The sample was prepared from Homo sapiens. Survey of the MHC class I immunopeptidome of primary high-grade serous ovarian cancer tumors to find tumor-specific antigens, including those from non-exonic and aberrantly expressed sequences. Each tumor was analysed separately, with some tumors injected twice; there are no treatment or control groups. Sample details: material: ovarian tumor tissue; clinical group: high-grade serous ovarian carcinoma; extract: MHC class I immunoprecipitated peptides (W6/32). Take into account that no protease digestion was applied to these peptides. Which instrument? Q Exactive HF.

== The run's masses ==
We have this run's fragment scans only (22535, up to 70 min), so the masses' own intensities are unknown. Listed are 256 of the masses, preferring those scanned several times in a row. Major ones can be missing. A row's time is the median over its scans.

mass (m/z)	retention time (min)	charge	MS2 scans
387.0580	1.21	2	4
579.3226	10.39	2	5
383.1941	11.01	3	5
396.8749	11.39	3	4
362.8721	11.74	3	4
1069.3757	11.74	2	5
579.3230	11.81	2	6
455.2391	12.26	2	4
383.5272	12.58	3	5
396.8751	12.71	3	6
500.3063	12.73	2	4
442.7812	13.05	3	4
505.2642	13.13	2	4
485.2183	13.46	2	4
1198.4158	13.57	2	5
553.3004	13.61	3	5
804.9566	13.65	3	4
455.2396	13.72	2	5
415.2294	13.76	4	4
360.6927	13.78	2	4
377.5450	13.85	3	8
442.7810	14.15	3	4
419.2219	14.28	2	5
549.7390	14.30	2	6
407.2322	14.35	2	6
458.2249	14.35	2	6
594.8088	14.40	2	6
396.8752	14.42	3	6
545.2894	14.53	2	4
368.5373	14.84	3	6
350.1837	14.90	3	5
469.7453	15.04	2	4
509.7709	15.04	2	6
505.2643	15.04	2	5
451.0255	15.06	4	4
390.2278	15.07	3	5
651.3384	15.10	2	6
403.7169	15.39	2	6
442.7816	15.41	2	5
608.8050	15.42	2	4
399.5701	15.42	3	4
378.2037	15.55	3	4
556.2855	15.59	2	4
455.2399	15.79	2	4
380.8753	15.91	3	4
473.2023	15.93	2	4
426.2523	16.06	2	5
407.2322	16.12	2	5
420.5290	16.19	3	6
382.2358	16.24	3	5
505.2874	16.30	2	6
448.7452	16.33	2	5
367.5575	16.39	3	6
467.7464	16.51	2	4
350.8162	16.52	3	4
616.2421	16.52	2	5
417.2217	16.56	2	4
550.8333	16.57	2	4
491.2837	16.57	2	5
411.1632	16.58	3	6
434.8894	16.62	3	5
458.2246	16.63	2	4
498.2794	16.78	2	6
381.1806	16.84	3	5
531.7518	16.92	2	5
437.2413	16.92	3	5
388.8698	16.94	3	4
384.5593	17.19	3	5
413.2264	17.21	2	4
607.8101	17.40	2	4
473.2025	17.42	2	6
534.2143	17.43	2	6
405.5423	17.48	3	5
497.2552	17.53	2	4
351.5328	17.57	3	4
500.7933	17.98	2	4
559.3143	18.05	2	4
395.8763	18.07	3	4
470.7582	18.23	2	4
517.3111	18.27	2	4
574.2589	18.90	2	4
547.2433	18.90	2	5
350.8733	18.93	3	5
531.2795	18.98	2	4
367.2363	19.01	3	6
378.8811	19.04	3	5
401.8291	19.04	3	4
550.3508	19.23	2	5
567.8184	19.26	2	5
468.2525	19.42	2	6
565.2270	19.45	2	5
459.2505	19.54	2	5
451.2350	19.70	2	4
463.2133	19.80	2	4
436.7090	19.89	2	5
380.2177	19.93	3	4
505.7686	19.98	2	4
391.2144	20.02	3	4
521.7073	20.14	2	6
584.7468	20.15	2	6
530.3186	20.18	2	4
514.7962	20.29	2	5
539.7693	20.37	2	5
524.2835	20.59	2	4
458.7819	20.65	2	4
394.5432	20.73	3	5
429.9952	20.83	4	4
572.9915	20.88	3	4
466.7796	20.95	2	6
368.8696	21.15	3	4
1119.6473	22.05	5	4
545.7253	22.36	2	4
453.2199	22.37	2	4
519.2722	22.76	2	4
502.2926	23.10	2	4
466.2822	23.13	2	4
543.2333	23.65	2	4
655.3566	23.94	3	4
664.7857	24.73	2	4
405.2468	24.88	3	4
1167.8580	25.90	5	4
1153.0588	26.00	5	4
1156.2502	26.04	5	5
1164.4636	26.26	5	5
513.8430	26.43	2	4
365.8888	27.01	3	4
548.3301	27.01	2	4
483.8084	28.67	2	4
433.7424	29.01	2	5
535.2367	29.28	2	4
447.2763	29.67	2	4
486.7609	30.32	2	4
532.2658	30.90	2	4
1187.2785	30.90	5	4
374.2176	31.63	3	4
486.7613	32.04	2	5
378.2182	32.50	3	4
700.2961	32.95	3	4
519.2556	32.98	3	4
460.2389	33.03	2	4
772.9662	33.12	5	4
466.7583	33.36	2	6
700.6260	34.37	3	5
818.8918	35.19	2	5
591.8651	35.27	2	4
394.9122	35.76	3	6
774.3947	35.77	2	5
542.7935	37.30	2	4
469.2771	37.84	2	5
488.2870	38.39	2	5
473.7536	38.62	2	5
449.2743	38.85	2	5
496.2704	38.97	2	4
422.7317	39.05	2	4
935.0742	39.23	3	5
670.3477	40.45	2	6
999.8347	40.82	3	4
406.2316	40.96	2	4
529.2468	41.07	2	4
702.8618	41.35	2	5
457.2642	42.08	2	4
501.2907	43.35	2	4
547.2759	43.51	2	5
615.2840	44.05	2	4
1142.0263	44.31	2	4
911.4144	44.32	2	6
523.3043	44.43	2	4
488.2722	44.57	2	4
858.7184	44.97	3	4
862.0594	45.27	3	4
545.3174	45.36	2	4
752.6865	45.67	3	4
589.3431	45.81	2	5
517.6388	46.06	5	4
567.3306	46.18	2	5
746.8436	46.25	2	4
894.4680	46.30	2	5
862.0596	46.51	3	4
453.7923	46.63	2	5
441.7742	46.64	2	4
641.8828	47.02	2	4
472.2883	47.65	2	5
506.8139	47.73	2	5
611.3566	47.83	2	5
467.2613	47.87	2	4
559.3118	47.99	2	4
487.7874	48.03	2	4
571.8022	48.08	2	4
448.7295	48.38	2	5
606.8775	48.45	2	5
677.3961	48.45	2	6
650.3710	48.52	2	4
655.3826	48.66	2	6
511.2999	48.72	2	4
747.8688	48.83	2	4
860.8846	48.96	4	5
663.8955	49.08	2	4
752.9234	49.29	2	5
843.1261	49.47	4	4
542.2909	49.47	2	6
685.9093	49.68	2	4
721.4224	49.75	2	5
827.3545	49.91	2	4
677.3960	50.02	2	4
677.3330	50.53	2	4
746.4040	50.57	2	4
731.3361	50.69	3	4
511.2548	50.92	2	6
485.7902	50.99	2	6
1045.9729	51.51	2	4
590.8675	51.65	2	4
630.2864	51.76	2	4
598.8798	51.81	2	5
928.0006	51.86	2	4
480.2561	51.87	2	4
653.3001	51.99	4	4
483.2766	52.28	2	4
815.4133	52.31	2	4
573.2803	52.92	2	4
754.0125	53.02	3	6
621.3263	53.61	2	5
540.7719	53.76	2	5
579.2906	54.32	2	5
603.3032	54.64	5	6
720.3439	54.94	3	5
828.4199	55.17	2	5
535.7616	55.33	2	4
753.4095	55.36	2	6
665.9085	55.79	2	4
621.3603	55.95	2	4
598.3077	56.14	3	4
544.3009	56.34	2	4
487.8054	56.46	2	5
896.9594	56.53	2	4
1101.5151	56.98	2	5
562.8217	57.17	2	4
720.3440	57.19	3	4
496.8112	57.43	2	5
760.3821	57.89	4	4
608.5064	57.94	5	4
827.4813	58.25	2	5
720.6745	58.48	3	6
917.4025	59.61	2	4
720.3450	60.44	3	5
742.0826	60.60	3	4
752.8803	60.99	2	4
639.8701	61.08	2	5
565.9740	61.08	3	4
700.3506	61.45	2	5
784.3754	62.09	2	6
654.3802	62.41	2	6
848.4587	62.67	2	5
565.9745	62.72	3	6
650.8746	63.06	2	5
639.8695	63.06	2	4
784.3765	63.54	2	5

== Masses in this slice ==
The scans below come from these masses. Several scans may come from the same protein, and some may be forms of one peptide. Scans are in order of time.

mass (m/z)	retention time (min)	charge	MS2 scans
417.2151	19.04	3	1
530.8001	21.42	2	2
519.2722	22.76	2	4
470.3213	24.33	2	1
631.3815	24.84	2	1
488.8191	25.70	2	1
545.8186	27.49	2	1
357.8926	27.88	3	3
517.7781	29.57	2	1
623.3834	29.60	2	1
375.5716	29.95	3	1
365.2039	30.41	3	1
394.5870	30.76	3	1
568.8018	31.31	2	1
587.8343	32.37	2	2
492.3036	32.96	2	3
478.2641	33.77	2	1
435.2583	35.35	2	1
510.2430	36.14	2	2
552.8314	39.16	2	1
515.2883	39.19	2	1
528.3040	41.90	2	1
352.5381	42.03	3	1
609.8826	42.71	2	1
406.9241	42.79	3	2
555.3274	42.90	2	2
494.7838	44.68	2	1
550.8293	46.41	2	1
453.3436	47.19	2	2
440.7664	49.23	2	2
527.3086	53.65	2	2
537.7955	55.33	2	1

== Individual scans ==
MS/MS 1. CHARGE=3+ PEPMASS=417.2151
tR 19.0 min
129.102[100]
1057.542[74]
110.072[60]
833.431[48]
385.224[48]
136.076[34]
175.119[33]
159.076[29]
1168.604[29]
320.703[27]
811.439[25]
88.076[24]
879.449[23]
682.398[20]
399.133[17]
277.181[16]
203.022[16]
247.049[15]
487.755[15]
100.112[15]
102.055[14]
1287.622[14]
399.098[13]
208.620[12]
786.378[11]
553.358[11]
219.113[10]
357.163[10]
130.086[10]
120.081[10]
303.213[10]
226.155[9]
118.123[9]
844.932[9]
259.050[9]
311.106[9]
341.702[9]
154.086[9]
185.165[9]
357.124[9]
What each peak is: 175.119 (y1 +R); 303.213 (y2 +K); 553.358 (y4 +HL); 277.181 (y4++); 682.398 (y5 +E); 341.702 (y5++); 811.439 (y6 +E); 487.755 (y7++ +Y); 1057.542 (y8-CH4SO); 102.055 (imm(E)); 110.072 (imm(H)); 136.076 (imm(Y))
Plausible peptides:
1. KM[Oxidation]YEEHLKR | near certain

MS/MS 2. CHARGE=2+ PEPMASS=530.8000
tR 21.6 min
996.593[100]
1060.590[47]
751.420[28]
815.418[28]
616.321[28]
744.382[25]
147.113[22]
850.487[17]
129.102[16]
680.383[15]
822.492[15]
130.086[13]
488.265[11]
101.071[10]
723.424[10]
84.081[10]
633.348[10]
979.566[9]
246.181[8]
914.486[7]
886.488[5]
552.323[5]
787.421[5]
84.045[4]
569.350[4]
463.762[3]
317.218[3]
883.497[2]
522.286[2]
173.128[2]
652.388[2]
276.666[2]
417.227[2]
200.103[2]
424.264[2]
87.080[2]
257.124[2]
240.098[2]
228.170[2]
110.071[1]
What each peak is: 147.113 (y1 +K); 246.181 (y2 +V); 317.218 (y3 +A); 417.227 (b3 +RM[Oxidation]L); 488.265 (b4 +A); 616.321 (b5 +Q); 744.382 (b6 +Q); 815.418 (b7 +A); 914.486 (b8 +V); 129.102 (y1-H2O); 130.086 (y1-NH3); 228.170 (y2-H2O); 424.264 (b4-CH4SO); 552.323 (b5-CH4SO); 680.383 (b6-CH4SO); 751.420 (b7-CH4SO); 850.487 (b8-CH4SO); 787.421 (a7); 886.488 (a8); 522.286 (precursor-NH3++); 1060.590 (precursor); 84.045 (imm(Q-NH3)); 84.081 (imm(K-NH3)); 101.071 (imm(Q))
Plausible peptides:
1. RM[Oxidation]LAQQAVK | near certain

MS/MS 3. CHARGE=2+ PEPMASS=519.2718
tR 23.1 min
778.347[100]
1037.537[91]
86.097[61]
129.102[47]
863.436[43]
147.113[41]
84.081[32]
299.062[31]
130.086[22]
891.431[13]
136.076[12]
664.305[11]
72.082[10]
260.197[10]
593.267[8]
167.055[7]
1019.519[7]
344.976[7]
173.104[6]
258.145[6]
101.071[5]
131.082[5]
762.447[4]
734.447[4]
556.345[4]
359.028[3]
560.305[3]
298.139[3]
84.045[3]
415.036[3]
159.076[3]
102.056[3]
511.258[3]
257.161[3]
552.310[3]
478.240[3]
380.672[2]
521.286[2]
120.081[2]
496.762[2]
What each peak is: 147.113 (y1 +K); 260.197 (y2 +I); 560.305 (y5 +DAN); 159.076 (b2 +GT); 478.240 (b4 +YR); 593.267 (b5 +D); 664.305 (b6 +A); 778.347 (b7 +N); 891.431 (b8 +I); 129.102 (y1-H2O); 130.086 (y1-NH3); 380.672 (b7-H2O++); 131.082 (a2); 863.436 (a8); 1037.537 (precursor); 84.081 (imm(K-NH3)); 86.097 (imm(L/I)); 136.076 (imm(Y))
Plausible peptides:
1. GTYRDANIK | near certain

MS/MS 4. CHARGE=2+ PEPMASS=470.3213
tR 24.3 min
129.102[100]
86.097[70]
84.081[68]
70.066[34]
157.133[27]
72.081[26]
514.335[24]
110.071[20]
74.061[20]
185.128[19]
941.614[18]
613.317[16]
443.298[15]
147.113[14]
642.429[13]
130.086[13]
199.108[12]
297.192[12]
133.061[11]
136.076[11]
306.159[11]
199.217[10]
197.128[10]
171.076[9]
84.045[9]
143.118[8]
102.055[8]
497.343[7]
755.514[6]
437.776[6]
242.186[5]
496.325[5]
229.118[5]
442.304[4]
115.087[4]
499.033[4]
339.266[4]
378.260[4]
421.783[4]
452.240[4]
What each peak is: 147.113 (y1 +K); 443.298 (y4 +PAK); 514.335 (y5 +A); 642.429 (y6 +K); 755.514 (y7 +L); 378.260 (y7++); 185.128 (b2 +AL); 497.343 (b5 +LKA); 129.102 (y1-H2O); 130.086 (y1-NH3); 157.133 (a2); 297.192 (int KAP); 70.066 (imm(P)); 84.081 (imm(K-NH3)); 86.097 (imm(L/I))
Plausible peptides:
1. ALLKAPAKK | near certain

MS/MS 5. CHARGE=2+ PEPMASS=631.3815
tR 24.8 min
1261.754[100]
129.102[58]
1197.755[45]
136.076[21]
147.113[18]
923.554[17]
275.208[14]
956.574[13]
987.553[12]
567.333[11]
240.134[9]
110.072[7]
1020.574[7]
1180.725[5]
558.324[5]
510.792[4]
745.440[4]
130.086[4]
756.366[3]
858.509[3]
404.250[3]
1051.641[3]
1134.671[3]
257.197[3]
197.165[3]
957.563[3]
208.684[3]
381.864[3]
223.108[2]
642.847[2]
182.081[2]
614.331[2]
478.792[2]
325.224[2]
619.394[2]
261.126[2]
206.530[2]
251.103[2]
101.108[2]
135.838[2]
What each peak is: 147.113 (y1 +K); 275.208 (y2 +K); 404.250 (y3 +E); 1020.574 (y8); 510.792 (y8++); 567.333 (y9++ +I); 858.509 (b7); 987.553 (b8 +E); 558.324 (b9++ +K); 129.102 (y1-H2O); 130.086 (y1-NH3); 257.197 (y2-H2O); 956.574 (y8-CH4SO); 478.792 (y8-CH4SO++); 325.224 (b3-CH4SO); 614.331 (b5-H2O); 923.554 (b8-CH4SO); 101.108 (a1); 1261.754 (precursor)
Plausible peptides:
1. KIM[Oxidation]KDILEKK | near certain

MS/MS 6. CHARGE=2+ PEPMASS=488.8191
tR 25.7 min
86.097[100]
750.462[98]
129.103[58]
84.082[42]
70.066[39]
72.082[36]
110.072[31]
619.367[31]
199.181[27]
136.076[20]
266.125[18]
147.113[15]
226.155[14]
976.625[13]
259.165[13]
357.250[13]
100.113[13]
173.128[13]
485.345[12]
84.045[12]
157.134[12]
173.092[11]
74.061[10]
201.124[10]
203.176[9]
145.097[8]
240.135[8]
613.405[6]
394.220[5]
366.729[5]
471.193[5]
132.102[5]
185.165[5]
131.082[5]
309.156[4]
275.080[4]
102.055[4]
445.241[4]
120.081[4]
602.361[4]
What each peak is: 132.102 (y1 +L); 357.250 (y3 +PK); 485.345 (y4 +K); 613.405 (y5 +Q); 750.462 (y6 +H); 199.181 (a2); 976.625 (precursor); 226.155 (int KP); 266.125 (int HQ); 394.220 (int HQK); 70.066 (imm(P)); 84.045 (imm(Q-NH3)); 84.082 (imm(K-NH3)); 86.097 (imm(L/I)); 110.072 (imm(H))
Plausible peptides:
1. IIHQKPKL | near certain

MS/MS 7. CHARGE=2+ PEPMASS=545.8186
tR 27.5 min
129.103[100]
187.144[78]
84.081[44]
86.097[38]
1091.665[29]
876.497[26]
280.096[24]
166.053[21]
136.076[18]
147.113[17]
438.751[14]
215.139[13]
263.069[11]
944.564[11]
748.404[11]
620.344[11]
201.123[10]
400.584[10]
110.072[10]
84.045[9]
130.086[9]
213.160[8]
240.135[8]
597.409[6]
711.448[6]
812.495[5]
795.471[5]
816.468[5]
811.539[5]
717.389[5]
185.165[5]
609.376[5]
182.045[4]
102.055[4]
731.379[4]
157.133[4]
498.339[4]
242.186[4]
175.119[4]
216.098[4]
What each peak is: 166.053 (y1 +M[Oxidation]); 280.096 (y2 +N); 620.344 (y5 +KLV); 748.404 (y6 +Q); 876.497 (y7 +K); 438.751 (y7++); 215.139 (b2 +TL); 811.539 (b7); 102.055 (y1-CH4SO); 216.098 (y2-CH4SO); 263.069 (y2-NH3); 731.379 (y6-NH3); 812.495 (y7-CH4SO); 187.144 (a2); 185.165 (int LV-CO); 213.160 (int LV); 242.186 (int LK); 498.339 (int LKQK); 84.045 (imm(Q-NH3)); 84.081 (imm(K-NH3)); 86.097 (imm(L/I))
Plausible peptides:
1. TLKQKLVNM[Oxidation] | near certain

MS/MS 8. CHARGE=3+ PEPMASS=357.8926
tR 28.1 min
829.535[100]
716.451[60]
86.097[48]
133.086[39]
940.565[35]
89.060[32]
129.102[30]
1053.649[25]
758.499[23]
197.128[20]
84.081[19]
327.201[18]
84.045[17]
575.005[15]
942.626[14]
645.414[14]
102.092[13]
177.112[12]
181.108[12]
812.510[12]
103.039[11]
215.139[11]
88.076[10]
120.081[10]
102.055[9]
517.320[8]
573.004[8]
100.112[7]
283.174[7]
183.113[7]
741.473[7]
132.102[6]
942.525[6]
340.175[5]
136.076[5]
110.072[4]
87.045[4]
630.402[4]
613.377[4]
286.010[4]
What each peak is: 132.102 (y1 +L); 630.402 (y5); 758.499 (y6 +K); 829.535 (y7 +A); 942.626 (y8 +L); 940.565 (b8); 613.377 (y5-NH3); 741.473 (y6-NH3); 812.510 (y7-NH3); 102.055 (a1); 215.139 (a2); 84.045 (imm(E-H2O)); 84.081 (imm(K-NH3)); 86.097 (imm(L/I))
Plausible peptides:
1. ELAKRVSRL | near certain

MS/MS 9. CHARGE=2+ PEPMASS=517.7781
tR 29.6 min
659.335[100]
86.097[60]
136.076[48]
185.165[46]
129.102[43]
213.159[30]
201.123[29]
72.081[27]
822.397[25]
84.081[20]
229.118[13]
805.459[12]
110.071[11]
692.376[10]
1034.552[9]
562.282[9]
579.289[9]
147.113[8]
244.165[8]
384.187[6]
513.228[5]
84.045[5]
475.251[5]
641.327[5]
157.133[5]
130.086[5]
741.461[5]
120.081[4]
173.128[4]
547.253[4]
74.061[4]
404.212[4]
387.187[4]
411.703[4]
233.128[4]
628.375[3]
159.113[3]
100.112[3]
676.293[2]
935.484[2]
What each peak is: 147.113 (y1 +K); 404.212 (y3 +QE); 475.251 (y4 +A); 562.282 (y5 +S); 659.335 (y6 +P); 822.397 (y7 +Y); 411.703 (y7++); 935.484 (y8 +L); 213.159 (b2 +VL); 129.102 (y1-H2O); 130.086 (y1-NH3); 387.187 (y3-NH3); 641.327 (y6-H2O); 185.165 (a2); 1034.552 (precursor); 384.187 (int PSAQ); 513.228 (int PSAQE); 72.081 (imm(V)); 84.045 (imm(E-H2O)); 84.081 (imm(K-NH3)); 86.097 (imm(L/I)); 136.076 (imm(Y))
Plausible peptides:
1. VLYPSAQEK | near certain

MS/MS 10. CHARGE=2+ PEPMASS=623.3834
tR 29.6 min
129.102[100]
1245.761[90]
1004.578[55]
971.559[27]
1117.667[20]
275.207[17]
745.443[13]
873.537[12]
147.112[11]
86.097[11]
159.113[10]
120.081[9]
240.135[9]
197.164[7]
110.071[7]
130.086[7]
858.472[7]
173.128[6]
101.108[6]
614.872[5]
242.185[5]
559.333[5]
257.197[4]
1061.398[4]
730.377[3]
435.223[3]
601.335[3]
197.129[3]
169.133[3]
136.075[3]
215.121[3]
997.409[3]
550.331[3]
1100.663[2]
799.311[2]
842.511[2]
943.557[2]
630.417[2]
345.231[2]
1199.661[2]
Relative to scan 5, this peptide measures about 16.00 Da lighter. Recurring here: scan 5's y1 and y2. Shifted by that mass, divided by the ion's charge: scan 5's b7 to 842.511, b8 to 971.559, b9++ to 550.331, y8 to 1004.578, y9++ to 559.333.
What each peak is: 147.112 (y1 +K); 275.207 (y2 +K); 630.417 (y5 +ILE); 745.443 (y6 +D); 873.537 (y7 +K); 1004.578 (y8 +M); 1117.667 (y9 +I); 559.333 (y9++); 242.185 (b2 +KI); 842.511 (b7); 971.559 (b8 +E); 550.331 (b9++ +K); 129.102 (y1-H2O); 130.086 (y1-NH3); 257.197 (y2-H2O); 101.108 (a1); 345.231 (a3); 943.557 (a8); 614.872 (precursor-NH3++); 1245.761 (precursor); 86.097 (imm(L/I))
Plausible peptides:
1. KIMKDILEKK | near certain

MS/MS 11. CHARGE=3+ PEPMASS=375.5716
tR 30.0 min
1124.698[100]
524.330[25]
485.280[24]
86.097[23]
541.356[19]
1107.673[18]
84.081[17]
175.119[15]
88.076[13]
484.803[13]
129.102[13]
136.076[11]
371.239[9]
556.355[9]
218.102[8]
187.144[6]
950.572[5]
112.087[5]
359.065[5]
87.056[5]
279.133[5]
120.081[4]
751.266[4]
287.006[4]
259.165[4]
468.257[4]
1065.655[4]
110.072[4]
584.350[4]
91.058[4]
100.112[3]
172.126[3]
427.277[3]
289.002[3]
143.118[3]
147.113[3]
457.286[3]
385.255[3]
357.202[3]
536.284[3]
What each peak is: 175.119 (y1 +R); 541.356 (y4 +PLR); 484.803 (y8++); 371.239 (b3 +RTI); 485.280 (b4 +N); 584.350 (b5 +V); 427.277 (y3-NH3); 524.330 (y4-NH3); 468.257 (b4-NH3); 457.286 (a4); 556.355 (a5); 1124.698 (precursor); 86.097 (imm(L/I)); 87.056 (imm(N)); 112.087 (imm(R-NH3))
Plausible peptides:
1. RTINVPLRR | near certain

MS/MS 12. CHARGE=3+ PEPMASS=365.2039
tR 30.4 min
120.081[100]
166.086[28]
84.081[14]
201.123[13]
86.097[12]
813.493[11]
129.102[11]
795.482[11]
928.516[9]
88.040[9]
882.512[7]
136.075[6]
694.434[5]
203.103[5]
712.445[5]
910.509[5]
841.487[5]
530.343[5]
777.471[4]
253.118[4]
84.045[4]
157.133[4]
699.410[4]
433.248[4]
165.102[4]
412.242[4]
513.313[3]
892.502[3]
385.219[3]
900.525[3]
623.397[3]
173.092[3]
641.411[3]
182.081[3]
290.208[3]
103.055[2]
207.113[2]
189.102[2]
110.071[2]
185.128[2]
What each peak is: 166.086 (y1 +F); 253.118 (y2 +S); 433.248 (y7++); 385.219 (b3 +DLR); 513.313 (b4 +K); 641.411 (b5 +K); 712.445 (b6 +A); 841.487 (b7 +E); 928.516 (b8 +S); 623.397 (b5-H2O); 694.434 (b6-H2O); 412.242 (b7-H2O++); 910.509 (b8-H2O); 88.040 (a1); 201.123 (a2); 813.493 (a7); 900.525 (a8); 84.045 (imm(E-H2O)); 84.081 (imm(K-NH3)); 86.097 (imm(L/I)); 120.081 (imm(F))
Plausible peptides:
1. DLRKKAESF | near certain

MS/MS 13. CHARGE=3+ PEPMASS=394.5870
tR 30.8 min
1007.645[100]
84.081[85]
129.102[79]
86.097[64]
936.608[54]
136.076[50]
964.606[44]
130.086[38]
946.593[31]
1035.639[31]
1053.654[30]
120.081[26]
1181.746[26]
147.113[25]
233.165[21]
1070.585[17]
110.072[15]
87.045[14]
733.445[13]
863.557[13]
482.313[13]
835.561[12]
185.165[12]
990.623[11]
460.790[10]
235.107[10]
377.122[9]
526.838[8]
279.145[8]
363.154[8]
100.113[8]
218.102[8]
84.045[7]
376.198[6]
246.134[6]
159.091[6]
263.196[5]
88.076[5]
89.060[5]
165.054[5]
What each peak is: 147.113 (y1 +K); 863.557 (b8); 964.606 (b9 +T); 1035.639 (b10 +A); 129.102 (y1-H2O); 130.086 (y1-NH3); 1007.645 (y10-H2O); 733.445 (b7-NH3); 946.593 (b9-H2O); 835.561 (a8); 936.608 (a9); 1181.746 (precursor); 84.081 (imm(K-NH3)); 86.097 (imm(L/I))
Plausible peptides:
1. RILGPRGLTAK | very likely

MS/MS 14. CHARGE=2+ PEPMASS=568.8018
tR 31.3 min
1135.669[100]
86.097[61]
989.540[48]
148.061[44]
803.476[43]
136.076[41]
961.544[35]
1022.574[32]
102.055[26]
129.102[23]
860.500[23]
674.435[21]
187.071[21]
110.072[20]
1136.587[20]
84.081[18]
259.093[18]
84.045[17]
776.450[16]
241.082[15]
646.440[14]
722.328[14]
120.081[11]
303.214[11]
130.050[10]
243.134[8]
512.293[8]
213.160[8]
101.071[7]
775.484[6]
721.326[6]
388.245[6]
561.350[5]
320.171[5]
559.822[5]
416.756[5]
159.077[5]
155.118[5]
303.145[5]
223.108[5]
What each peak is: 148.061 (y1 +E); 320.171 (b2 +YR); 561.350 (b4 +KL); 674.435 (b5 +L); 803.476 (b6 +E); 860.500 (b7 +G); 989.540 (b8 +E); 130.050 (y1-H2O); 259.093 (y2-H2O); 303.145 (b2-NH3); 646.440 (a5); 775.484 (a6); 961.544 (a8); 1136.587 (precursor); 159.077 (int EG-CO); 187.071 (int EG); 243.134 (int LE); 84.045 (imm(E-H2O)); 84.081 (imm(K-NH3)); 86.097 (imm(L/I)); 102.055 (imm(E)); 136.076 (imm(Y))
Plausible peptides:
1. YRKLLEGEE | near certain

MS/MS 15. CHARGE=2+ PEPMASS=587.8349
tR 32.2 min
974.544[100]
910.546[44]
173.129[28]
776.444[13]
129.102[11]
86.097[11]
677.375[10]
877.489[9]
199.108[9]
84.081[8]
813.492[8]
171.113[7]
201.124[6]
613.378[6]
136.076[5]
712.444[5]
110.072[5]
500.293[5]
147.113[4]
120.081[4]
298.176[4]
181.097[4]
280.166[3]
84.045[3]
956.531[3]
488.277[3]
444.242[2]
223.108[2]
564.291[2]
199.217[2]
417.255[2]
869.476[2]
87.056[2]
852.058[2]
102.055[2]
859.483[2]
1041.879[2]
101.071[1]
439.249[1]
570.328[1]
What each peak is: 147.113 (y1 +K); 417.255 (y3 +RN); 564.291 (y4 +M[Oxidation]); 677.375 (y5 +I); 776.444 (y6 +V); 877.489 (y7 +T); 439.249 (y7++); 974.544 (y8 +P); 201.124 (b2 +SL); 298.176 (b3 +P); 129.102 (y1-H2O); 500.293 (y4-CH4SO); 613.378 (y5-CH4SO); 712.444 (y6-CH4SO); 813.492 (y7-CH4SO); 859.483 (y7-H2O); 910.546 (y8-CH4SO); 956.531 (y8-H2O); 280.166 (b3-H2O); 173.129 (a2); 171.113 (int PT-CO); 181.097 (int PT-H2O); 199.108 (int PT); 84.081 (imm(K-NH3)); 86.097 (imm(L/I)); 87.056 (imm(N))
Plausible peptides:
1. SLPTVIM[Oxidation]RNK | near certain

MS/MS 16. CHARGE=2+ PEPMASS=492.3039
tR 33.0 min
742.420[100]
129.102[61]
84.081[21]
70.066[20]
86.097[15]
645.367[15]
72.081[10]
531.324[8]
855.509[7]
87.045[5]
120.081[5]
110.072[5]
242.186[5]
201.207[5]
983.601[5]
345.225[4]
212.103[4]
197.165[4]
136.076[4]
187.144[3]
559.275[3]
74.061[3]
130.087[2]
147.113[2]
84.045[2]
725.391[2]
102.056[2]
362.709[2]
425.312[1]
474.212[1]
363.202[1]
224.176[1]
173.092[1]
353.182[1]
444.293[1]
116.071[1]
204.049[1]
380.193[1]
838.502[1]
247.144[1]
What each peak is: 345.225 (y3 +LGR); 444.293 (y4 +V); 531.324 (y5 +S); 645.367 (y6 +N); 742.420 (y7 +P); 855.509 (y8 +L); 242.186 (b2 +KL); 725.391 (y7-NH3); 362.709 (y7-H2O++); 363.202 (y7-NH3++); 224.176 (b2-H2O); 983.601 (precursor); 212.103 (int PN); 70.066 (imm(P)); 72.081 (imm(V)); 84.081 (imm(K-NH3)); 86.097 (imm(L/I))
Plausible peptides:
1. KLPNSVLGR | very likely

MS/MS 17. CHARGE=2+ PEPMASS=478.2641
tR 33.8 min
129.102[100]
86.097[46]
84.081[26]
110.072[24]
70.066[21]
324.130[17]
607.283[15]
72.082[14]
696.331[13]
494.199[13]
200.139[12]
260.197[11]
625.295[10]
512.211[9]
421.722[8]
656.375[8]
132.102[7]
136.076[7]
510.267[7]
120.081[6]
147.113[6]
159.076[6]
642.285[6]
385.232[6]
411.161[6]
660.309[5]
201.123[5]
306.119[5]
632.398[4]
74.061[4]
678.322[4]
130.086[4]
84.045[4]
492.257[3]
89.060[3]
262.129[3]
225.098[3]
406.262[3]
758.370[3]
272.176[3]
What each peak is: 132.102 (y1 +I); 260.197 (y2 +K); 632.398 (y6); 385.232 (y7++ +H); 324.130 (b3 +DAH); 411.161 (b4 +S); 512.211 (b5 +T); 625.295 (b6 +L); 696.331 (b7 +A); 306.119 (b3-H2O); 494.199 (b5-H2O); 607.283 (b6-H2O); 678.322 (b7-H2O); 159.076 (a2); 200.139 (int AK); 225.098 (int HS); 74.061 (imm(T)); 84.081 (imm(K-NH3)); 86.097 (imm(L/I)); 110.072 (imm(H))
Plausible peptides:
1. DAHSTLAKI | near certain

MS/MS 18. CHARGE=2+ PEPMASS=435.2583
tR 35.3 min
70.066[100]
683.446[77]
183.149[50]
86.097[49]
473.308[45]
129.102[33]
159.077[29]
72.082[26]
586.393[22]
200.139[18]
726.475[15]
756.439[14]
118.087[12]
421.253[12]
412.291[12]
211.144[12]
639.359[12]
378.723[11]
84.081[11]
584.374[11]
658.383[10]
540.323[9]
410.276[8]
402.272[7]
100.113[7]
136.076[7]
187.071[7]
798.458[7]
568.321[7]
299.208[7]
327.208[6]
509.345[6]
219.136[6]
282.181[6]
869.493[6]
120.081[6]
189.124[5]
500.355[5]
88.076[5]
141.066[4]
What each peak is: 118.087 (y1 +V); 402.272 (y4 +KVG); 473.308 (y5 +A); 586.393 (y6 +I); 683.446 (y7 +P); 187.071 (b2 +DA); 159.077 (a2); 183.149 (int PI-CO); 200.139 (int AK); 211.144 (int PI); 282.181 (int API); 299.208 (int AKV); 410.276 (int PIAK); 412.291 (int IAKV); 509.345 (int PIAKV); 70.066 (imm(P)); 72.082 (imm(V)); 84.081 (imm(K-NH3)); 86.097 (imm(L/I))
Plausible peptides:
1. DAPIAKVGV | near certain

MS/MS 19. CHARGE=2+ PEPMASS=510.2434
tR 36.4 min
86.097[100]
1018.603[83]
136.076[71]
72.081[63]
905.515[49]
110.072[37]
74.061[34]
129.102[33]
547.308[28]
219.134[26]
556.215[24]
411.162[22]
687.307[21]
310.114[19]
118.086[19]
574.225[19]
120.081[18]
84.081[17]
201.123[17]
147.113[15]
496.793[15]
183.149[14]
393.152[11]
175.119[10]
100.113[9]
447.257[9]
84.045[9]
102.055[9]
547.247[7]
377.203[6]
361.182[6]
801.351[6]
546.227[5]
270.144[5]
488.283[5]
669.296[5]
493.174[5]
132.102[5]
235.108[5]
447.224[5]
What each peak is: 118.086 (y1 +V); 219.134 (y2 +T); 310.114 (b3 +DGH); 411.162 (b4 +T); 574.225 (b5 +Y); 687.307 (b6 +L); 801.351 (b7 +N); 201.123 (y2-H2O); 393.152 (b4-H2O); 556.215 (b5-H2O); 669.296 (b6-H2O); 546.227 (a5); 72.081 (imm(V)); 74.061 (imm(T)); 86.097 (imm(L/I)); 110.072 (imm(H)); 136.076 (imm(Y))
Plausible peptides:
1. DGHTYLNTV | near certain

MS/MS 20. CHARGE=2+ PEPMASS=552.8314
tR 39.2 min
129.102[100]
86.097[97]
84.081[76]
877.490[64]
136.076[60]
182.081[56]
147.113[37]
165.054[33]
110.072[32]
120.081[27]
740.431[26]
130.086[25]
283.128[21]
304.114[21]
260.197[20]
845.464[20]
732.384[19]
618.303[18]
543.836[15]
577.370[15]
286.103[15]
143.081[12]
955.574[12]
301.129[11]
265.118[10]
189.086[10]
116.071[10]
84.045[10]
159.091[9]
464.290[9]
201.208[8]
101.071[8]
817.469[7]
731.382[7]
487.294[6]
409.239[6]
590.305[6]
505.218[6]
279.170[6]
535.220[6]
What each peak is: 147.113 (y1 +K); 260.197 (y2 +L); 577.370 (y5 +GFI); 740.431 (y6 +Y); 877.490 (y7 +H); 732.384 (b6); 845.464 (b7 +I); 129.102 (y1-H2O); 130.086 (y1-NH3); 817.469 (a7); 301.129 (int HY); 505.218 (int HYGF); 84.081 (imm(K-NH3)); 86.097 (imm(L/I)); 110.072 (imm(H)); 120.081 (imm(F)); 136.076 (imm(Y))
Plausible peptides:
1. KVHYGFILK | near certain

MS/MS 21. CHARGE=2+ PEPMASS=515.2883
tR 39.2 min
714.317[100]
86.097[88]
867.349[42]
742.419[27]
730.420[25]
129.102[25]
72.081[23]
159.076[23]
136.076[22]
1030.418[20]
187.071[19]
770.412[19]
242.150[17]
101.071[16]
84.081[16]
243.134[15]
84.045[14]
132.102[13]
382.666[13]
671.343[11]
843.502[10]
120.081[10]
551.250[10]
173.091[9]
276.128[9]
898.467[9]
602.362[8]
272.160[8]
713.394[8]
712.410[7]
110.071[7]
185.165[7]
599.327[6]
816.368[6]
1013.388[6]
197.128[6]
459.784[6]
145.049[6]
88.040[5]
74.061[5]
What each peak is: 132.102 (y1 +L); 602.362 (y5); 730.420 (y6 +Q); 843.502 (y7 +L); 187.071 (b2 +DA); 671.343 (b6); 770.412 (b7 +V); 898.467 (b8 +Q); 242.150 (y2-H2O); 243.134 (y2-NH3); 712.410 (y6-H2O); 713.394 (y6-NH3); 88.040 (a1); 159.076 (a2); 272.160 (a3); 742.419 (a7); 72.081 (imm(V)); 84.045 (imm(Q-NH3)); 86.097 (imm(L/I)); 101.071 (imm(Q))
Plausible peptides:
1. DALQRSVQL | near certain

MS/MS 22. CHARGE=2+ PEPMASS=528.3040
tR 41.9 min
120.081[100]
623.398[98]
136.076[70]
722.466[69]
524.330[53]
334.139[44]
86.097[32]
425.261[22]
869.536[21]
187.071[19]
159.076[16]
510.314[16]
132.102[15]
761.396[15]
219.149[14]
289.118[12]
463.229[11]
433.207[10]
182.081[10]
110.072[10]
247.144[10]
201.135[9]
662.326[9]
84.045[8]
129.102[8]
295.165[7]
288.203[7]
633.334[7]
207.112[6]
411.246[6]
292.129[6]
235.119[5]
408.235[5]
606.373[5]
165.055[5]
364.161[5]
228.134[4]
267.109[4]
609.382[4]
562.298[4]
What each peak is: 132.102 (y1 +I); 288.203 (y2 +R); 425.261 (y3 +H); 524.330 (y4 +V); 623.398 (y5 +V); 722.466 (y6 +V); 869.536 (y7 +F); 187.071 (b2 +DA); 334.139 (b3 +F); 433.207 (b4 +V); 408.235 (y3-NH3); 606.373 (y5-NH3); 159.076 (a2); 219.149 (int FV-CO); 247.144 (int FV); 86.097 (imm(L/I)); 110.072 (imm(H)); 120.081 (imm(F))
Plausible peptides:
1. DAFVVVHRI | near certain

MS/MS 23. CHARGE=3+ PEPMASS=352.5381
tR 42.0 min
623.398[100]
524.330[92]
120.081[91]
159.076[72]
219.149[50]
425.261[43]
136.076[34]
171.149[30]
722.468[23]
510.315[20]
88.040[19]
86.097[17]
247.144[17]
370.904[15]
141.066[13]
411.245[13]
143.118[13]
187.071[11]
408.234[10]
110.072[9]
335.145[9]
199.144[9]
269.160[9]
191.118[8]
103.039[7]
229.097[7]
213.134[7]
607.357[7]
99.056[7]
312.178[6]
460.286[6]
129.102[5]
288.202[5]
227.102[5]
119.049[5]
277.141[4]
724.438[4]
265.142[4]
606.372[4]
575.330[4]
Same neutral mass as scan 22, in a different charge state and at about the same time. Shared peaks include that scan's b2, y2, y3, y4, y5 and y6.
What each peak is: 288.202 (y2 +RI); 425.261 (y3 +H); 213.134 (y3++); 524.330 (y4 +V); 623.398 (y5 +V); 722.468 (y6 +V); 187.071 (b2 +DA); 408.234 (y3-NH3); 606.372 (y5-NH3); 88.040 (a1); 159.076 (a2); 171.149 (int VV-CO); 199.144 (int VV); 219.149 (int FV-CO); 247.144 (int FV); 86.097 (imm(L/I)); 110.072 (imm(H)); 120.081 (imm(F))
Plausible peptides:
1. DAFVVVHRI | near certain

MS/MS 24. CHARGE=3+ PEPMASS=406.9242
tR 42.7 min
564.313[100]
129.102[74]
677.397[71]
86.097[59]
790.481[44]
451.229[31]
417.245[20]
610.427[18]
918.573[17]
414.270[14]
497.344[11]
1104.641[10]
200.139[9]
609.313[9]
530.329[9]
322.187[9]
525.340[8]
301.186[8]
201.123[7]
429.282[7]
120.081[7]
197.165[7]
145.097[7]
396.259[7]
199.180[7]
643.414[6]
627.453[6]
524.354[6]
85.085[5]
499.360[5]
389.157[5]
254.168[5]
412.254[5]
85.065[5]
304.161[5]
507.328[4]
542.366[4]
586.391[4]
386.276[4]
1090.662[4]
What each peak is: 322.187 (y2 +RF); 451.229 (y3 +E); 564.313 (y4 +L); 677.397 (y5 +I); 790.481 (y6 +L); 918.573 (y7 +K); 1090.662 (y9 +TA); 301.186 (b3 +KTA); 429.282 (b4 +K); 542.366 (b5 +L); 412.254 (b4-NH3); 524.354 (b5-H2O); 525.340 (b5-NH3); 200.139 (int AK); 414.270 (int TAKL); 86.097 (imm(L/I)); 120.081 (imm(F))
Plausible peptides:
1. KTAKLILERF | near certain

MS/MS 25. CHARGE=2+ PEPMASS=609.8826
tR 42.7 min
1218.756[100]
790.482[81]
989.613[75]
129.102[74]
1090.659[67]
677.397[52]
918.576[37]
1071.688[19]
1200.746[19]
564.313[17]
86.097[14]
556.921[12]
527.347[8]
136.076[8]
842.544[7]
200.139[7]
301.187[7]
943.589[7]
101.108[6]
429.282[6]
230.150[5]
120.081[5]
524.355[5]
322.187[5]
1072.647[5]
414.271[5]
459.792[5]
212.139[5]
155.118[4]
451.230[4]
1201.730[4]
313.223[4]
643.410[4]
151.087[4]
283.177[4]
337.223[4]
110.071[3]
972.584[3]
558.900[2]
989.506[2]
The same neutral mass as scan 24, at another charge and at about the same time. The peaks in common include that scan's b4, y2, y3, y4, y5, y6, y7 and y9.
What each peak is: 322.187 (y2 +RF); 451.230 (y3 +E); 564.313 (y4 +L); 677.397 (y5 +I); 790.482 (y6 +L); 918.576 (y7 +K); 459.792 (y7++); 989.613 (y8 +A); 1090.659 (y9 +T); 230.150 (b2 +KT); 301.187 (b3 +A); 429.282 (b4 +K); 527.347 (b9++); 972.584 (y8-NH3); 1072.647 (y9-H2O); 212.139 (b2-H2O); 283.177 (b3-H2O); 524.355 (b5-H2O); 101.108 (a1); 1218.756 (precursor); 200.139 (int AK); 313.223 (int AKL); 414.271 (int TAKL); 86.097 (imm(L/I)); 120.081 (imm(F))
Plausible peptides:
1. KTAKLILERF | near certain

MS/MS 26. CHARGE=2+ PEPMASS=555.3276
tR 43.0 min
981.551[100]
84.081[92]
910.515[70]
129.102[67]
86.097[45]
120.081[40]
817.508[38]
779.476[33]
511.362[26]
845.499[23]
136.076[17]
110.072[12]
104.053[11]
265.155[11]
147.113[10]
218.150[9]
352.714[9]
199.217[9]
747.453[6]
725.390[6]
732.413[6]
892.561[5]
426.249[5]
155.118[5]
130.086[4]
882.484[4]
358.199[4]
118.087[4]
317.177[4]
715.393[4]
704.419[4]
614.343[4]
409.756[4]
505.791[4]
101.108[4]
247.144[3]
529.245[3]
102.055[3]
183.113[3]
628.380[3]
What each peak is: 118.087 (y1 +V); 265.155 (y2 +F); 747.453 (y6); 910.515 (y7 +Y); 981.551 (y8 +A); 317.177 (b5++); 732.413 (b6 +V); 845.499 (b7 +I); 247.144 (y2-H2O); 183.113 (b2-NH3); 715.393 (b6-NH3); 358.199 (b6-NH3++); 101.108 (a1); 704.419 (a6); 817.508 (a7); 84.081 (imm(K-NH3)); 86.097 (imm(L/I)); 120.081 (imm(F)); 136.076 (imm(Y))
Plausible peptides:
1. KAYNRVIFV | near certain

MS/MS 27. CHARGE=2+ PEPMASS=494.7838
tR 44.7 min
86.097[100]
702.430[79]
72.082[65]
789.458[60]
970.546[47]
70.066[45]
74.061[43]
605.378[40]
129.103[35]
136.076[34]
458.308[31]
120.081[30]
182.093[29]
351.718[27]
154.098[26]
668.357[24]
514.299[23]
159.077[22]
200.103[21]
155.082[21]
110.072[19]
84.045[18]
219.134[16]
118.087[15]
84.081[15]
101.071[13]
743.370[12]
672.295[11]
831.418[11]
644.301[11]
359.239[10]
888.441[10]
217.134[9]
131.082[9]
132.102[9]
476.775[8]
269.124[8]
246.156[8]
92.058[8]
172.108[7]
What each peak is: 246.156 (y2 +RA); 359.239 (y3 +L); 458.308 (y4 +V); 605.378 (y5 +F); 702.430 (y6 +P); 351.718 (y6++); 789.458 (y7 +S); 200.103 (b2 +QA); 182.093 (b2-H2O); 269.124 (b3-H2O); 101.071 (a1); 172.108 (a2); 131.082 (int AS-CO); 159.077 (int AS); 70.066 (imm(P)); 72.082 (imm(V)); 84.045 (imm(Q-NH3)); 86.097 (imm(L/I)); 120.081 (imm(F))
Plausible peptides:
1. QASPFVLRA | near certain

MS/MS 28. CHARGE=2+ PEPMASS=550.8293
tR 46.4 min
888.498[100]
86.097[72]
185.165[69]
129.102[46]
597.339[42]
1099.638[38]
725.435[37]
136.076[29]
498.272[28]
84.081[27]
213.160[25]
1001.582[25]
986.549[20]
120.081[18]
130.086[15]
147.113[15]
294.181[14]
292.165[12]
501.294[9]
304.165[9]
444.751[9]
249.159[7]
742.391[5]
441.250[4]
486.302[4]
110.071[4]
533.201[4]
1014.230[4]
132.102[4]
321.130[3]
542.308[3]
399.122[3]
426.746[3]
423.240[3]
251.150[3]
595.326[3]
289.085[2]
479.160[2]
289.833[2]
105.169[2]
What each peak is: 147.113 (y1 +K); 294.181 (y2 +F); 441.250 (y3 +F); 498.272 (y4 +G); 597.339 (y5 +V); 725.435 (y6 +K); 888.498 (y7 +Y); 444.751 (y7++); 1001.582 (y8 +L); 501.294 (y8++); 213.160 (b2 +VL); 129.102 (y1-H2O); 130.086 (y1-NH3); 423.240 (y3-H2O); 486.302 (b4-H2O); 185.165 (a2); 292.165 (int YK); 304.165 (int VGF); 84.081 (imm(K-NH3)); 86.097 (imm(L/I)); 120.081 (imm(F)); 136.076 (imm(Y))
Plausible peptides:
1. VLYKVGFFK | near certain

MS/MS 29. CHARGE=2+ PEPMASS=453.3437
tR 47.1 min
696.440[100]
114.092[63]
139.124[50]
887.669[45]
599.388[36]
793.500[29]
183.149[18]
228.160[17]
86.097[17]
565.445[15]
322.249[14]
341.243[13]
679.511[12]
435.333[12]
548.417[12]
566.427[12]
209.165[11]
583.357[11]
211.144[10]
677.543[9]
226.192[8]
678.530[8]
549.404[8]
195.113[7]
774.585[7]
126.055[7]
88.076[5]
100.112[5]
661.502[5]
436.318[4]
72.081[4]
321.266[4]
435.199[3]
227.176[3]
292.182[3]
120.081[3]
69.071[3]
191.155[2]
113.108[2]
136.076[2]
What each peak is: none
Plausible peptides: not identified

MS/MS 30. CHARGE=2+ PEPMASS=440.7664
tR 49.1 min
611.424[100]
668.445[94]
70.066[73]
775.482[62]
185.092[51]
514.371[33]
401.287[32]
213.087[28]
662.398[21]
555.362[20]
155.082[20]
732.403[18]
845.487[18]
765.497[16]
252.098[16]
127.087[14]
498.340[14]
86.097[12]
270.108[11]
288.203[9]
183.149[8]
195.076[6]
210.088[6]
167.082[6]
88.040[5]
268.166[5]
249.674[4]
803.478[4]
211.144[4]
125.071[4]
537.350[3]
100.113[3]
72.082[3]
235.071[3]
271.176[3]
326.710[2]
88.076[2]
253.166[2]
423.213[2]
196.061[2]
What each peak is: 288.203 (y2 +RI); 401.287 (y3 +L); 514.371 (y4 +I); 611.424 (y5 +P); 668.445 (y6 +G); 765.497 (y7 +P); 213.087 (b2 +DP); 270.108 (b3 +G); 271.176 (y2-NH3); 195.076 (b2-H2O); 252.098 (b3-H2O); 732.403 (b7-NH3); 88.040 (a1); 185.092 (a2); 127.087 (int PG-CO); 155.082 (int PG); 183.149 (int PI-CO); 211.144 (int PI); 268.166 (int GPI); 70.066 (imm(P)); 86.097 (imm(L/I))
Plausible peptides:
1. DPGPILRI | near certain

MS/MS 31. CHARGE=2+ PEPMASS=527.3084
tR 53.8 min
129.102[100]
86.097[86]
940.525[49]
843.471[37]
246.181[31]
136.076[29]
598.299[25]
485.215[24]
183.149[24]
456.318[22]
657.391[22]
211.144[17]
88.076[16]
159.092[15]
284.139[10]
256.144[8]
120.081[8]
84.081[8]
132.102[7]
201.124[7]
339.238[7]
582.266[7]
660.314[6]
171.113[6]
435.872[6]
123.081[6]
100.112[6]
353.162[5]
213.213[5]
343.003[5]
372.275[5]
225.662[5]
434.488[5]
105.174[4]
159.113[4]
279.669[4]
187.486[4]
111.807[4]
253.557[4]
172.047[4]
What each peak is: 246.181 (y2 +KV); 456.318 (y4 +PL); 657.391 (y6 +SN); 843.471 (y7 +W); 940.525 (y8 +P); 211.144 (b2 +LP); 598.299 (b5 +WSN); 183.149 (a2); 256.144 (int PW-CO); 284.139 (int PW); 339.238 (int PLK); 485.215 (int PWSN); 582.266 (int PWSNP); 84.081 (imm(K-NH3)); 86.097 (imm(L/I)); 159.092 (imm(W))
Plausible peptides:
1. LPWSNPLKV | near certain

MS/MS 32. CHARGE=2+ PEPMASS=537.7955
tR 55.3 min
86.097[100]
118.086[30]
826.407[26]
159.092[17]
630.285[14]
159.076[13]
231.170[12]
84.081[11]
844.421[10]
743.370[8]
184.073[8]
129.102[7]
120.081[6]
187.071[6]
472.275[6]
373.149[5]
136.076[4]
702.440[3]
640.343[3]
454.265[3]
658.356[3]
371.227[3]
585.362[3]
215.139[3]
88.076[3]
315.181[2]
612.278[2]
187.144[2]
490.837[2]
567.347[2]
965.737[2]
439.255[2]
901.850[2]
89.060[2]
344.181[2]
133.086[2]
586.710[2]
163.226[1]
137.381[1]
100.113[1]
What each peak is: 118.086 (y1 +V); 231.170 (y2 +I); 702.440 (y6); 187.071 (b2 +DA); 373.149 (b3 +W); 630.285 (b5 +KE); 743.370 (b6 +L); 844.421 (b7 +T); 612.278 (b5-H2O); 826.407 (b7-H2O); 159.076 (a2); 187.144 (int LT-CO); 215.139 (int LT); 315.181 (int WK); 344.181 (int ELT); 371.227 (int KEL); 472.275 (int KELT); 84.081 (imm(K-NH3)); 86.097 (imm(L/I)); 159.092 (imm(W))
Plausible peptides:
1. DAWKELTIV | near certain

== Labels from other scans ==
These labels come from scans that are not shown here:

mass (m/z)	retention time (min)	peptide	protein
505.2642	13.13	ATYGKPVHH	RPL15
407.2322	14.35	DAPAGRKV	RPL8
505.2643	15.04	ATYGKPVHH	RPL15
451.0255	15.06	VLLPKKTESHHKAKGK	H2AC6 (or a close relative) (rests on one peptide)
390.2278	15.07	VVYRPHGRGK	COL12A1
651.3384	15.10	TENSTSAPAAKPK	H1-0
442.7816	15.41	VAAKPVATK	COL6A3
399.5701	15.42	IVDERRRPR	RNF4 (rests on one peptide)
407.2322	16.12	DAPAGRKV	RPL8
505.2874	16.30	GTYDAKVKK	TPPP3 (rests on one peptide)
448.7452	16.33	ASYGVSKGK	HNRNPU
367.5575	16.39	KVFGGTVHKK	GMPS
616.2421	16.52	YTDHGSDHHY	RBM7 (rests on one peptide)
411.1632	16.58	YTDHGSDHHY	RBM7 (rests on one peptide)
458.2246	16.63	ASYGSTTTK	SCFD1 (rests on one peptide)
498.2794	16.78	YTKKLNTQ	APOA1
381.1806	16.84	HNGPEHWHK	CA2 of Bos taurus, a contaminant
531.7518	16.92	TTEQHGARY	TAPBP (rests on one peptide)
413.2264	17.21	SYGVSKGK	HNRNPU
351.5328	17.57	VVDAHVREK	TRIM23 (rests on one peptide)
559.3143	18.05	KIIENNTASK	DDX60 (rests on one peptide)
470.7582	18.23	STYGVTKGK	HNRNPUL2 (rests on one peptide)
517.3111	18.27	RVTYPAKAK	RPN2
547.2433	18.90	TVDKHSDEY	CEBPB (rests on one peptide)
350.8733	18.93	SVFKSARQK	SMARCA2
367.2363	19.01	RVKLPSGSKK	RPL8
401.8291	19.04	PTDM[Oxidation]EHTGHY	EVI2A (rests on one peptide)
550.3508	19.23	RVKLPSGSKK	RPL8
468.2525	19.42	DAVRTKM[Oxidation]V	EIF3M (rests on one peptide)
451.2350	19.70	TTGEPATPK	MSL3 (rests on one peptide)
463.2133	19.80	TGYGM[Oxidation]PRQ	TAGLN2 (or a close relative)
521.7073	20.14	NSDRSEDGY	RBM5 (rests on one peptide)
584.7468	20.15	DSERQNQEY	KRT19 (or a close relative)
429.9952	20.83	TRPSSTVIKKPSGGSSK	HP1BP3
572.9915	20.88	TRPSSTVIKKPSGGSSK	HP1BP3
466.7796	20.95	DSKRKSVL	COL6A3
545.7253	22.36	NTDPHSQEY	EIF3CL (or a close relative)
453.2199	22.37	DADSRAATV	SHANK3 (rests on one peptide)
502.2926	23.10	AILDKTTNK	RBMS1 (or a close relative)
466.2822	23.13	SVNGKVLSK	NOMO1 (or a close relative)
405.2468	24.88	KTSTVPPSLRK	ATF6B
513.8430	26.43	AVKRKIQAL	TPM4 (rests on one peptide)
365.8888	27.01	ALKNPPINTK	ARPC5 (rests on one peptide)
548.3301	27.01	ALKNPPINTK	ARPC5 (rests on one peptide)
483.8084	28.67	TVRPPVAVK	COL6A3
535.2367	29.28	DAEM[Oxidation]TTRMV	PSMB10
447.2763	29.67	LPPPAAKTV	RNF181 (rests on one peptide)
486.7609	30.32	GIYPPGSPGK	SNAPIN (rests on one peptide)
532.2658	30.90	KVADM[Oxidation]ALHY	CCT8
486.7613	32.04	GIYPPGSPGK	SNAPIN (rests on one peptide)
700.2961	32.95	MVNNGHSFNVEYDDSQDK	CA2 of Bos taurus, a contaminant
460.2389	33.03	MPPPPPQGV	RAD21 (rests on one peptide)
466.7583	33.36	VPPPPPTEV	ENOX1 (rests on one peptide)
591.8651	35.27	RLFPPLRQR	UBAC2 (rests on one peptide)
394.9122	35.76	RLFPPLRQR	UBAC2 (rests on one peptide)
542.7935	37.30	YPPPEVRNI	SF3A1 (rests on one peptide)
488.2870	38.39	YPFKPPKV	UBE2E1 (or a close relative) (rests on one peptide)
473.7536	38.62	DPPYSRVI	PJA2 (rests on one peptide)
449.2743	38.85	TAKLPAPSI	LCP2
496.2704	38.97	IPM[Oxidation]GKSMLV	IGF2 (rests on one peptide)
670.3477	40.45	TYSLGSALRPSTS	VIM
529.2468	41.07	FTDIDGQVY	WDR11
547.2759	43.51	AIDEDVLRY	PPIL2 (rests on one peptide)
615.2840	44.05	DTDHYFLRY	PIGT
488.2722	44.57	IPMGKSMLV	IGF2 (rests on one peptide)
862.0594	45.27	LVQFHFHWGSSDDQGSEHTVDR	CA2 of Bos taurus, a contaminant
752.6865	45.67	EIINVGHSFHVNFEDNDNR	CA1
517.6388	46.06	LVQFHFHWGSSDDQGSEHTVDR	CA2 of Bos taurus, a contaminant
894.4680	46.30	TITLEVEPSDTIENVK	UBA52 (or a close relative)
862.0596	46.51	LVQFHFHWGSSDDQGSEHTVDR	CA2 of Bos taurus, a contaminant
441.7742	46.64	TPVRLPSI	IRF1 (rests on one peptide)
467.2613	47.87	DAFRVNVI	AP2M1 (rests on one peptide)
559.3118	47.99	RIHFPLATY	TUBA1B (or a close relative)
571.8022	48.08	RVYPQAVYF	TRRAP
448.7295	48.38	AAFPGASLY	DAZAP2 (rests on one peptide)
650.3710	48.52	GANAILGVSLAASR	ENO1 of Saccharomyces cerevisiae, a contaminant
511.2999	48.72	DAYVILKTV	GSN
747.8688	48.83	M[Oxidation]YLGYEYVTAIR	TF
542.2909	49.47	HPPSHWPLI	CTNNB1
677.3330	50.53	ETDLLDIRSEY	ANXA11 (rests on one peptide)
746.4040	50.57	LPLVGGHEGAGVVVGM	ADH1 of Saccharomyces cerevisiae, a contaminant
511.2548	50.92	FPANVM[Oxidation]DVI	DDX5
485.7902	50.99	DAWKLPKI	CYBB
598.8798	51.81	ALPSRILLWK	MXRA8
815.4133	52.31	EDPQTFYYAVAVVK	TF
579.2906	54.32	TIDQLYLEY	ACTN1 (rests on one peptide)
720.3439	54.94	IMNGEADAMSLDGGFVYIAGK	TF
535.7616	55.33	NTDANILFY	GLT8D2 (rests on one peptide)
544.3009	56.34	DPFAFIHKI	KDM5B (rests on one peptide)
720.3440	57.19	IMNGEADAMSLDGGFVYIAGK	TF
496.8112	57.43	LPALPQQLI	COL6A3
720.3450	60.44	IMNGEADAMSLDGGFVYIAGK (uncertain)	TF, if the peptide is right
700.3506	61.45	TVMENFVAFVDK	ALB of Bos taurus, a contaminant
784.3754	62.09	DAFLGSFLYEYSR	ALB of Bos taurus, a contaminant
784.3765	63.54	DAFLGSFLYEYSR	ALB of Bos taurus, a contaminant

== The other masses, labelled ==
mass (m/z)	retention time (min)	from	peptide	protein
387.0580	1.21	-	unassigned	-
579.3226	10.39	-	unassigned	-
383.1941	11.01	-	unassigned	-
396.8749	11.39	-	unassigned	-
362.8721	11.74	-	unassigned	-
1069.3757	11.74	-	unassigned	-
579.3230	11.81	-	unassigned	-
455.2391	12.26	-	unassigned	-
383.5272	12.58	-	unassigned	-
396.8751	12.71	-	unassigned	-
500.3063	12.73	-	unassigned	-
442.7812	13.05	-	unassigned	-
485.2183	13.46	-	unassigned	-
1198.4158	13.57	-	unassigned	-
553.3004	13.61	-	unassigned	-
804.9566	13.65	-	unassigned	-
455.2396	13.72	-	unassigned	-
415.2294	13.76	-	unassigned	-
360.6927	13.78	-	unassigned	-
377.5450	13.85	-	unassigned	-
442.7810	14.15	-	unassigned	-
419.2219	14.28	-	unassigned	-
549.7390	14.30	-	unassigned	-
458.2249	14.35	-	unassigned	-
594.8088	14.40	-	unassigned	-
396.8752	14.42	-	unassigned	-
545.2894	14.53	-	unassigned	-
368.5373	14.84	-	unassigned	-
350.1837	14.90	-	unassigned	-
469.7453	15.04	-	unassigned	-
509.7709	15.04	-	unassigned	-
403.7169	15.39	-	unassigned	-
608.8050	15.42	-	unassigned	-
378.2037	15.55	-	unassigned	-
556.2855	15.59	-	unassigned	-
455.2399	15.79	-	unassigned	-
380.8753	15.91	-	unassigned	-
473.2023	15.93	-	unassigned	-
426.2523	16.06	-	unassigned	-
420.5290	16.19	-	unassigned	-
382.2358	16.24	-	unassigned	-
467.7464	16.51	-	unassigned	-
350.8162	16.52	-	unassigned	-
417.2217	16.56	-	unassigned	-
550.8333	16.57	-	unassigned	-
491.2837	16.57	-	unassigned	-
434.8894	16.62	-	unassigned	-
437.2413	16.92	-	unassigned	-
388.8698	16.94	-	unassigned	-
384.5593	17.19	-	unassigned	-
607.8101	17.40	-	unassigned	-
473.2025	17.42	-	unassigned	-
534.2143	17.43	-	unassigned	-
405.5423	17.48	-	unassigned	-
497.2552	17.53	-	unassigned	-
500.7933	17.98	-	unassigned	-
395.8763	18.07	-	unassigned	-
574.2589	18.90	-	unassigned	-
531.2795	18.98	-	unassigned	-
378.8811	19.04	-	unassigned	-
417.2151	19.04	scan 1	KM[Oxidation]YEEHLKR	ERH
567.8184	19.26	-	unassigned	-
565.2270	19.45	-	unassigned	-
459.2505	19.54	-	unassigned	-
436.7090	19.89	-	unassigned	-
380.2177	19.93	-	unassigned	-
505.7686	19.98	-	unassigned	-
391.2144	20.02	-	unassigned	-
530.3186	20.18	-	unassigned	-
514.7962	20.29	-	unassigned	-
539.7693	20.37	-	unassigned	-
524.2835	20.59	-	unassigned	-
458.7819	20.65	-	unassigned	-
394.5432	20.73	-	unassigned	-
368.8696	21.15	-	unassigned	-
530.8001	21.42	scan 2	RM[Oxidation]LAQQAVK	RPN2
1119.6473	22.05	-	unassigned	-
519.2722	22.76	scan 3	GTYRDANIK	QKI
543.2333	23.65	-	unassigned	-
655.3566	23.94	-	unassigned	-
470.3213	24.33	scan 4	ALLKAPAKK	C19orf53
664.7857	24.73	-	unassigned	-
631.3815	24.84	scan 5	KIM[Oxidation]KDILEKK	HSP90AA1
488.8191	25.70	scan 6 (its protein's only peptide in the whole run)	IIHQKPKL	PIGK (rests on one peptide)
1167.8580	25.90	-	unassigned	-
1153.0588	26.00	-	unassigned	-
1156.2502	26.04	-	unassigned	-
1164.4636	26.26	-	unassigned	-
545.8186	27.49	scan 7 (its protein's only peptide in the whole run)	TLKQKLVNM[Oxidation]	SLFN11 (or a close relative) (rests on one peptide)
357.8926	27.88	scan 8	ELAKRVSRL	ADD3
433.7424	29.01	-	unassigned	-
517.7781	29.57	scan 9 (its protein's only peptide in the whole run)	VLYPSAQEK	PDE12 (rests on one peptide)
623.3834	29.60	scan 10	KIMKDILEKK	HSP90AA1
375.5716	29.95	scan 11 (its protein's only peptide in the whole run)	RTINVPLRR	C1QB (rests on one peptide)
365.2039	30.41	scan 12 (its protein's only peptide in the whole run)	DLRKKAESF	SHTN1 (rests on one peptide)
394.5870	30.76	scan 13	RILGPRGLTAK	QKI
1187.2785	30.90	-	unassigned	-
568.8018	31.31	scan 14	YRKLLEGEE	KRT8 (or a close relative)
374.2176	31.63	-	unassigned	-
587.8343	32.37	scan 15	SLPTVIM[Oxidation]RNK	AKAP13
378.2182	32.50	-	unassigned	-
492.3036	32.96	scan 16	KLPNSVLGR	EHD2
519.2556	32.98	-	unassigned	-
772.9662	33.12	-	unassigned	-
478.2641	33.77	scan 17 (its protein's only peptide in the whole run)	DAHSTLAKI	TNFRSF4 (rests on one peptide)
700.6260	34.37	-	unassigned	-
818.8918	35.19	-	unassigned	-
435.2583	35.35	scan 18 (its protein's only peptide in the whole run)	DAPIAKVGV	LIMA1 (rests on one peptide)
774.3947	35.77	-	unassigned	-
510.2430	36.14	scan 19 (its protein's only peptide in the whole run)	DGHTYLNTV	KLHL4 (rests on one peptide)
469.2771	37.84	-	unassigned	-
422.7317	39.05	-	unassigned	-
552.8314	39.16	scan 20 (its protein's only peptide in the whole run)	KVHYGFILK	ASPH (rests on one peptide)
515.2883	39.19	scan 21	DALQRSVQL	MVP
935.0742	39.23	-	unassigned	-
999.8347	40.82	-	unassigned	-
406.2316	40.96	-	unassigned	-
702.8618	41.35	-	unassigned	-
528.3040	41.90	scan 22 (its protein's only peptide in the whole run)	DAFVVVHRI	PLXDC2 (rests on one peptide)
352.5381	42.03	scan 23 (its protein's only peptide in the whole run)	DAFVVVHRI	PLXDC2 (rests on one peptide)
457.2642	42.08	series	likely a PEG-type polymer or detergent, one of a series with steps of C2H4O	-
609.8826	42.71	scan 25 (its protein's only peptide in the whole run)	KTAKLILERF	LNPK (rests on one peptide)
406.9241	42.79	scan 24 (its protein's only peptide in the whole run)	KTAKLILERF	LNPK (rests on one peptide)
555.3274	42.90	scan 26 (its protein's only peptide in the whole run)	KAYNRVIFV	MARCHF1 (rests on one peptide)
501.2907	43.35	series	likely a PEG-type polymer or detergent, one of a series with steps of C2H4O	-
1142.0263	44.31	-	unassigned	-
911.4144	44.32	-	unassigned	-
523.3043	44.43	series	likely a PEG-type polymer or detergent, one of a series with steps of C2H4O	-
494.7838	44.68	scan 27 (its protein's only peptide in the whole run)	QASPFVLRA	MED18 (rests on one peptide)
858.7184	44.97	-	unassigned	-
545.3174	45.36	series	likely a PEG-type polymer or detergent, one of a series with steps of C2H4O	-
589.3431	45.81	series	likely a PEG-type polymer or detergent, one of a series with steps of C2H4O	-
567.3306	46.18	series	likely a PEG-type polymer or detergent, one of a series with steps of C2H4O	-
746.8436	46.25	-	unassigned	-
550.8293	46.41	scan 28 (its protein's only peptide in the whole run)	VLYKVGFFK	ITGAL (or a close relative) (rests on one peptide)
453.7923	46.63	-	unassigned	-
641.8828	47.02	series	likely a PEG-type polymer or detergent, one of a series with steps of C2H4O	-
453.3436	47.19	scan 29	unassigned	-
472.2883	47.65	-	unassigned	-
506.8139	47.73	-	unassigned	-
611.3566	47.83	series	likely a PEG-type polymer or detergent, one of a series with steps of C2H4O	-
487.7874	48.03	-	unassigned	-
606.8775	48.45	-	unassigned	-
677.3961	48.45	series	likely a PEG-type polymer or detergent, one of a series with steps of C2H4O	-
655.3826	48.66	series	likely a PEG-type polymer or detergent, one of a series with steps of C2H4O	-
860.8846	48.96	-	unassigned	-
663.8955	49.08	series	likely a PEG-type polymer or detergent, one of a series with steps of C2H4O	-
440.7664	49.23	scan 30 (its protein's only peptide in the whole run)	DPGPILRI	TRANK1 (rests on one peptide)
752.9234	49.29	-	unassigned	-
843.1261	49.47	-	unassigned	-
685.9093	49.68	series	likely a PEG-type polymer or detergent, one of a series with steps of C2H4O	-
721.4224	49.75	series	likely a PEG-type polymer or detergent, one of a series with steps of C2H4O	-
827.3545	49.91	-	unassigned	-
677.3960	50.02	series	likely a PEG-type polymer or detergent, one of a series with steps of C2H4O	-
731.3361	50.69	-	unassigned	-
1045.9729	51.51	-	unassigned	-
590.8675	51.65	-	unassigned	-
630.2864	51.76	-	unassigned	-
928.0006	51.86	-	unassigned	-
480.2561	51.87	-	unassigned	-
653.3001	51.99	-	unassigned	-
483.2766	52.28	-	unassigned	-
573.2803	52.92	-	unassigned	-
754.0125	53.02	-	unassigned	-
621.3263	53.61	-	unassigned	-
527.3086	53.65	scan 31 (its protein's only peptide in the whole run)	LPWSNPLKV	THUMPD3 (rests on one peptide)
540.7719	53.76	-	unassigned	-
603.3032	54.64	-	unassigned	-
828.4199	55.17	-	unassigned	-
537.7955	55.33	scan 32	DAWKELTIV	WDR6
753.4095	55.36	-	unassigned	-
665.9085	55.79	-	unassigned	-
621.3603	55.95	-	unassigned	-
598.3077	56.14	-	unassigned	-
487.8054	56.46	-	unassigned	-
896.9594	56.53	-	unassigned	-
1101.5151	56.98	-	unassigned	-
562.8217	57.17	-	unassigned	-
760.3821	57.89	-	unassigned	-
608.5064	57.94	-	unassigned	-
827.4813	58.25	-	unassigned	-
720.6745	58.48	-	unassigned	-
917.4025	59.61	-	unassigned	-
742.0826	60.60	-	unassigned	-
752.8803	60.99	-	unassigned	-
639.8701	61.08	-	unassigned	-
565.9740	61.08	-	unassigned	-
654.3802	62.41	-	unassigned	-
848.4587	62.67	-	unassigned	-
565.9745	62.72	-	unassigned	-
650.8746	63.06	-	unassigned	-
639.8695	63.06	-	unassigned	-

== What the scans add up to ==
- Scans 3 and 13: 2 peptides of KH domain-containing RNA-binding protein QKI (QKI, Q96PU8). These scans cover residues 101-111 and 202-210 of its 341 residues.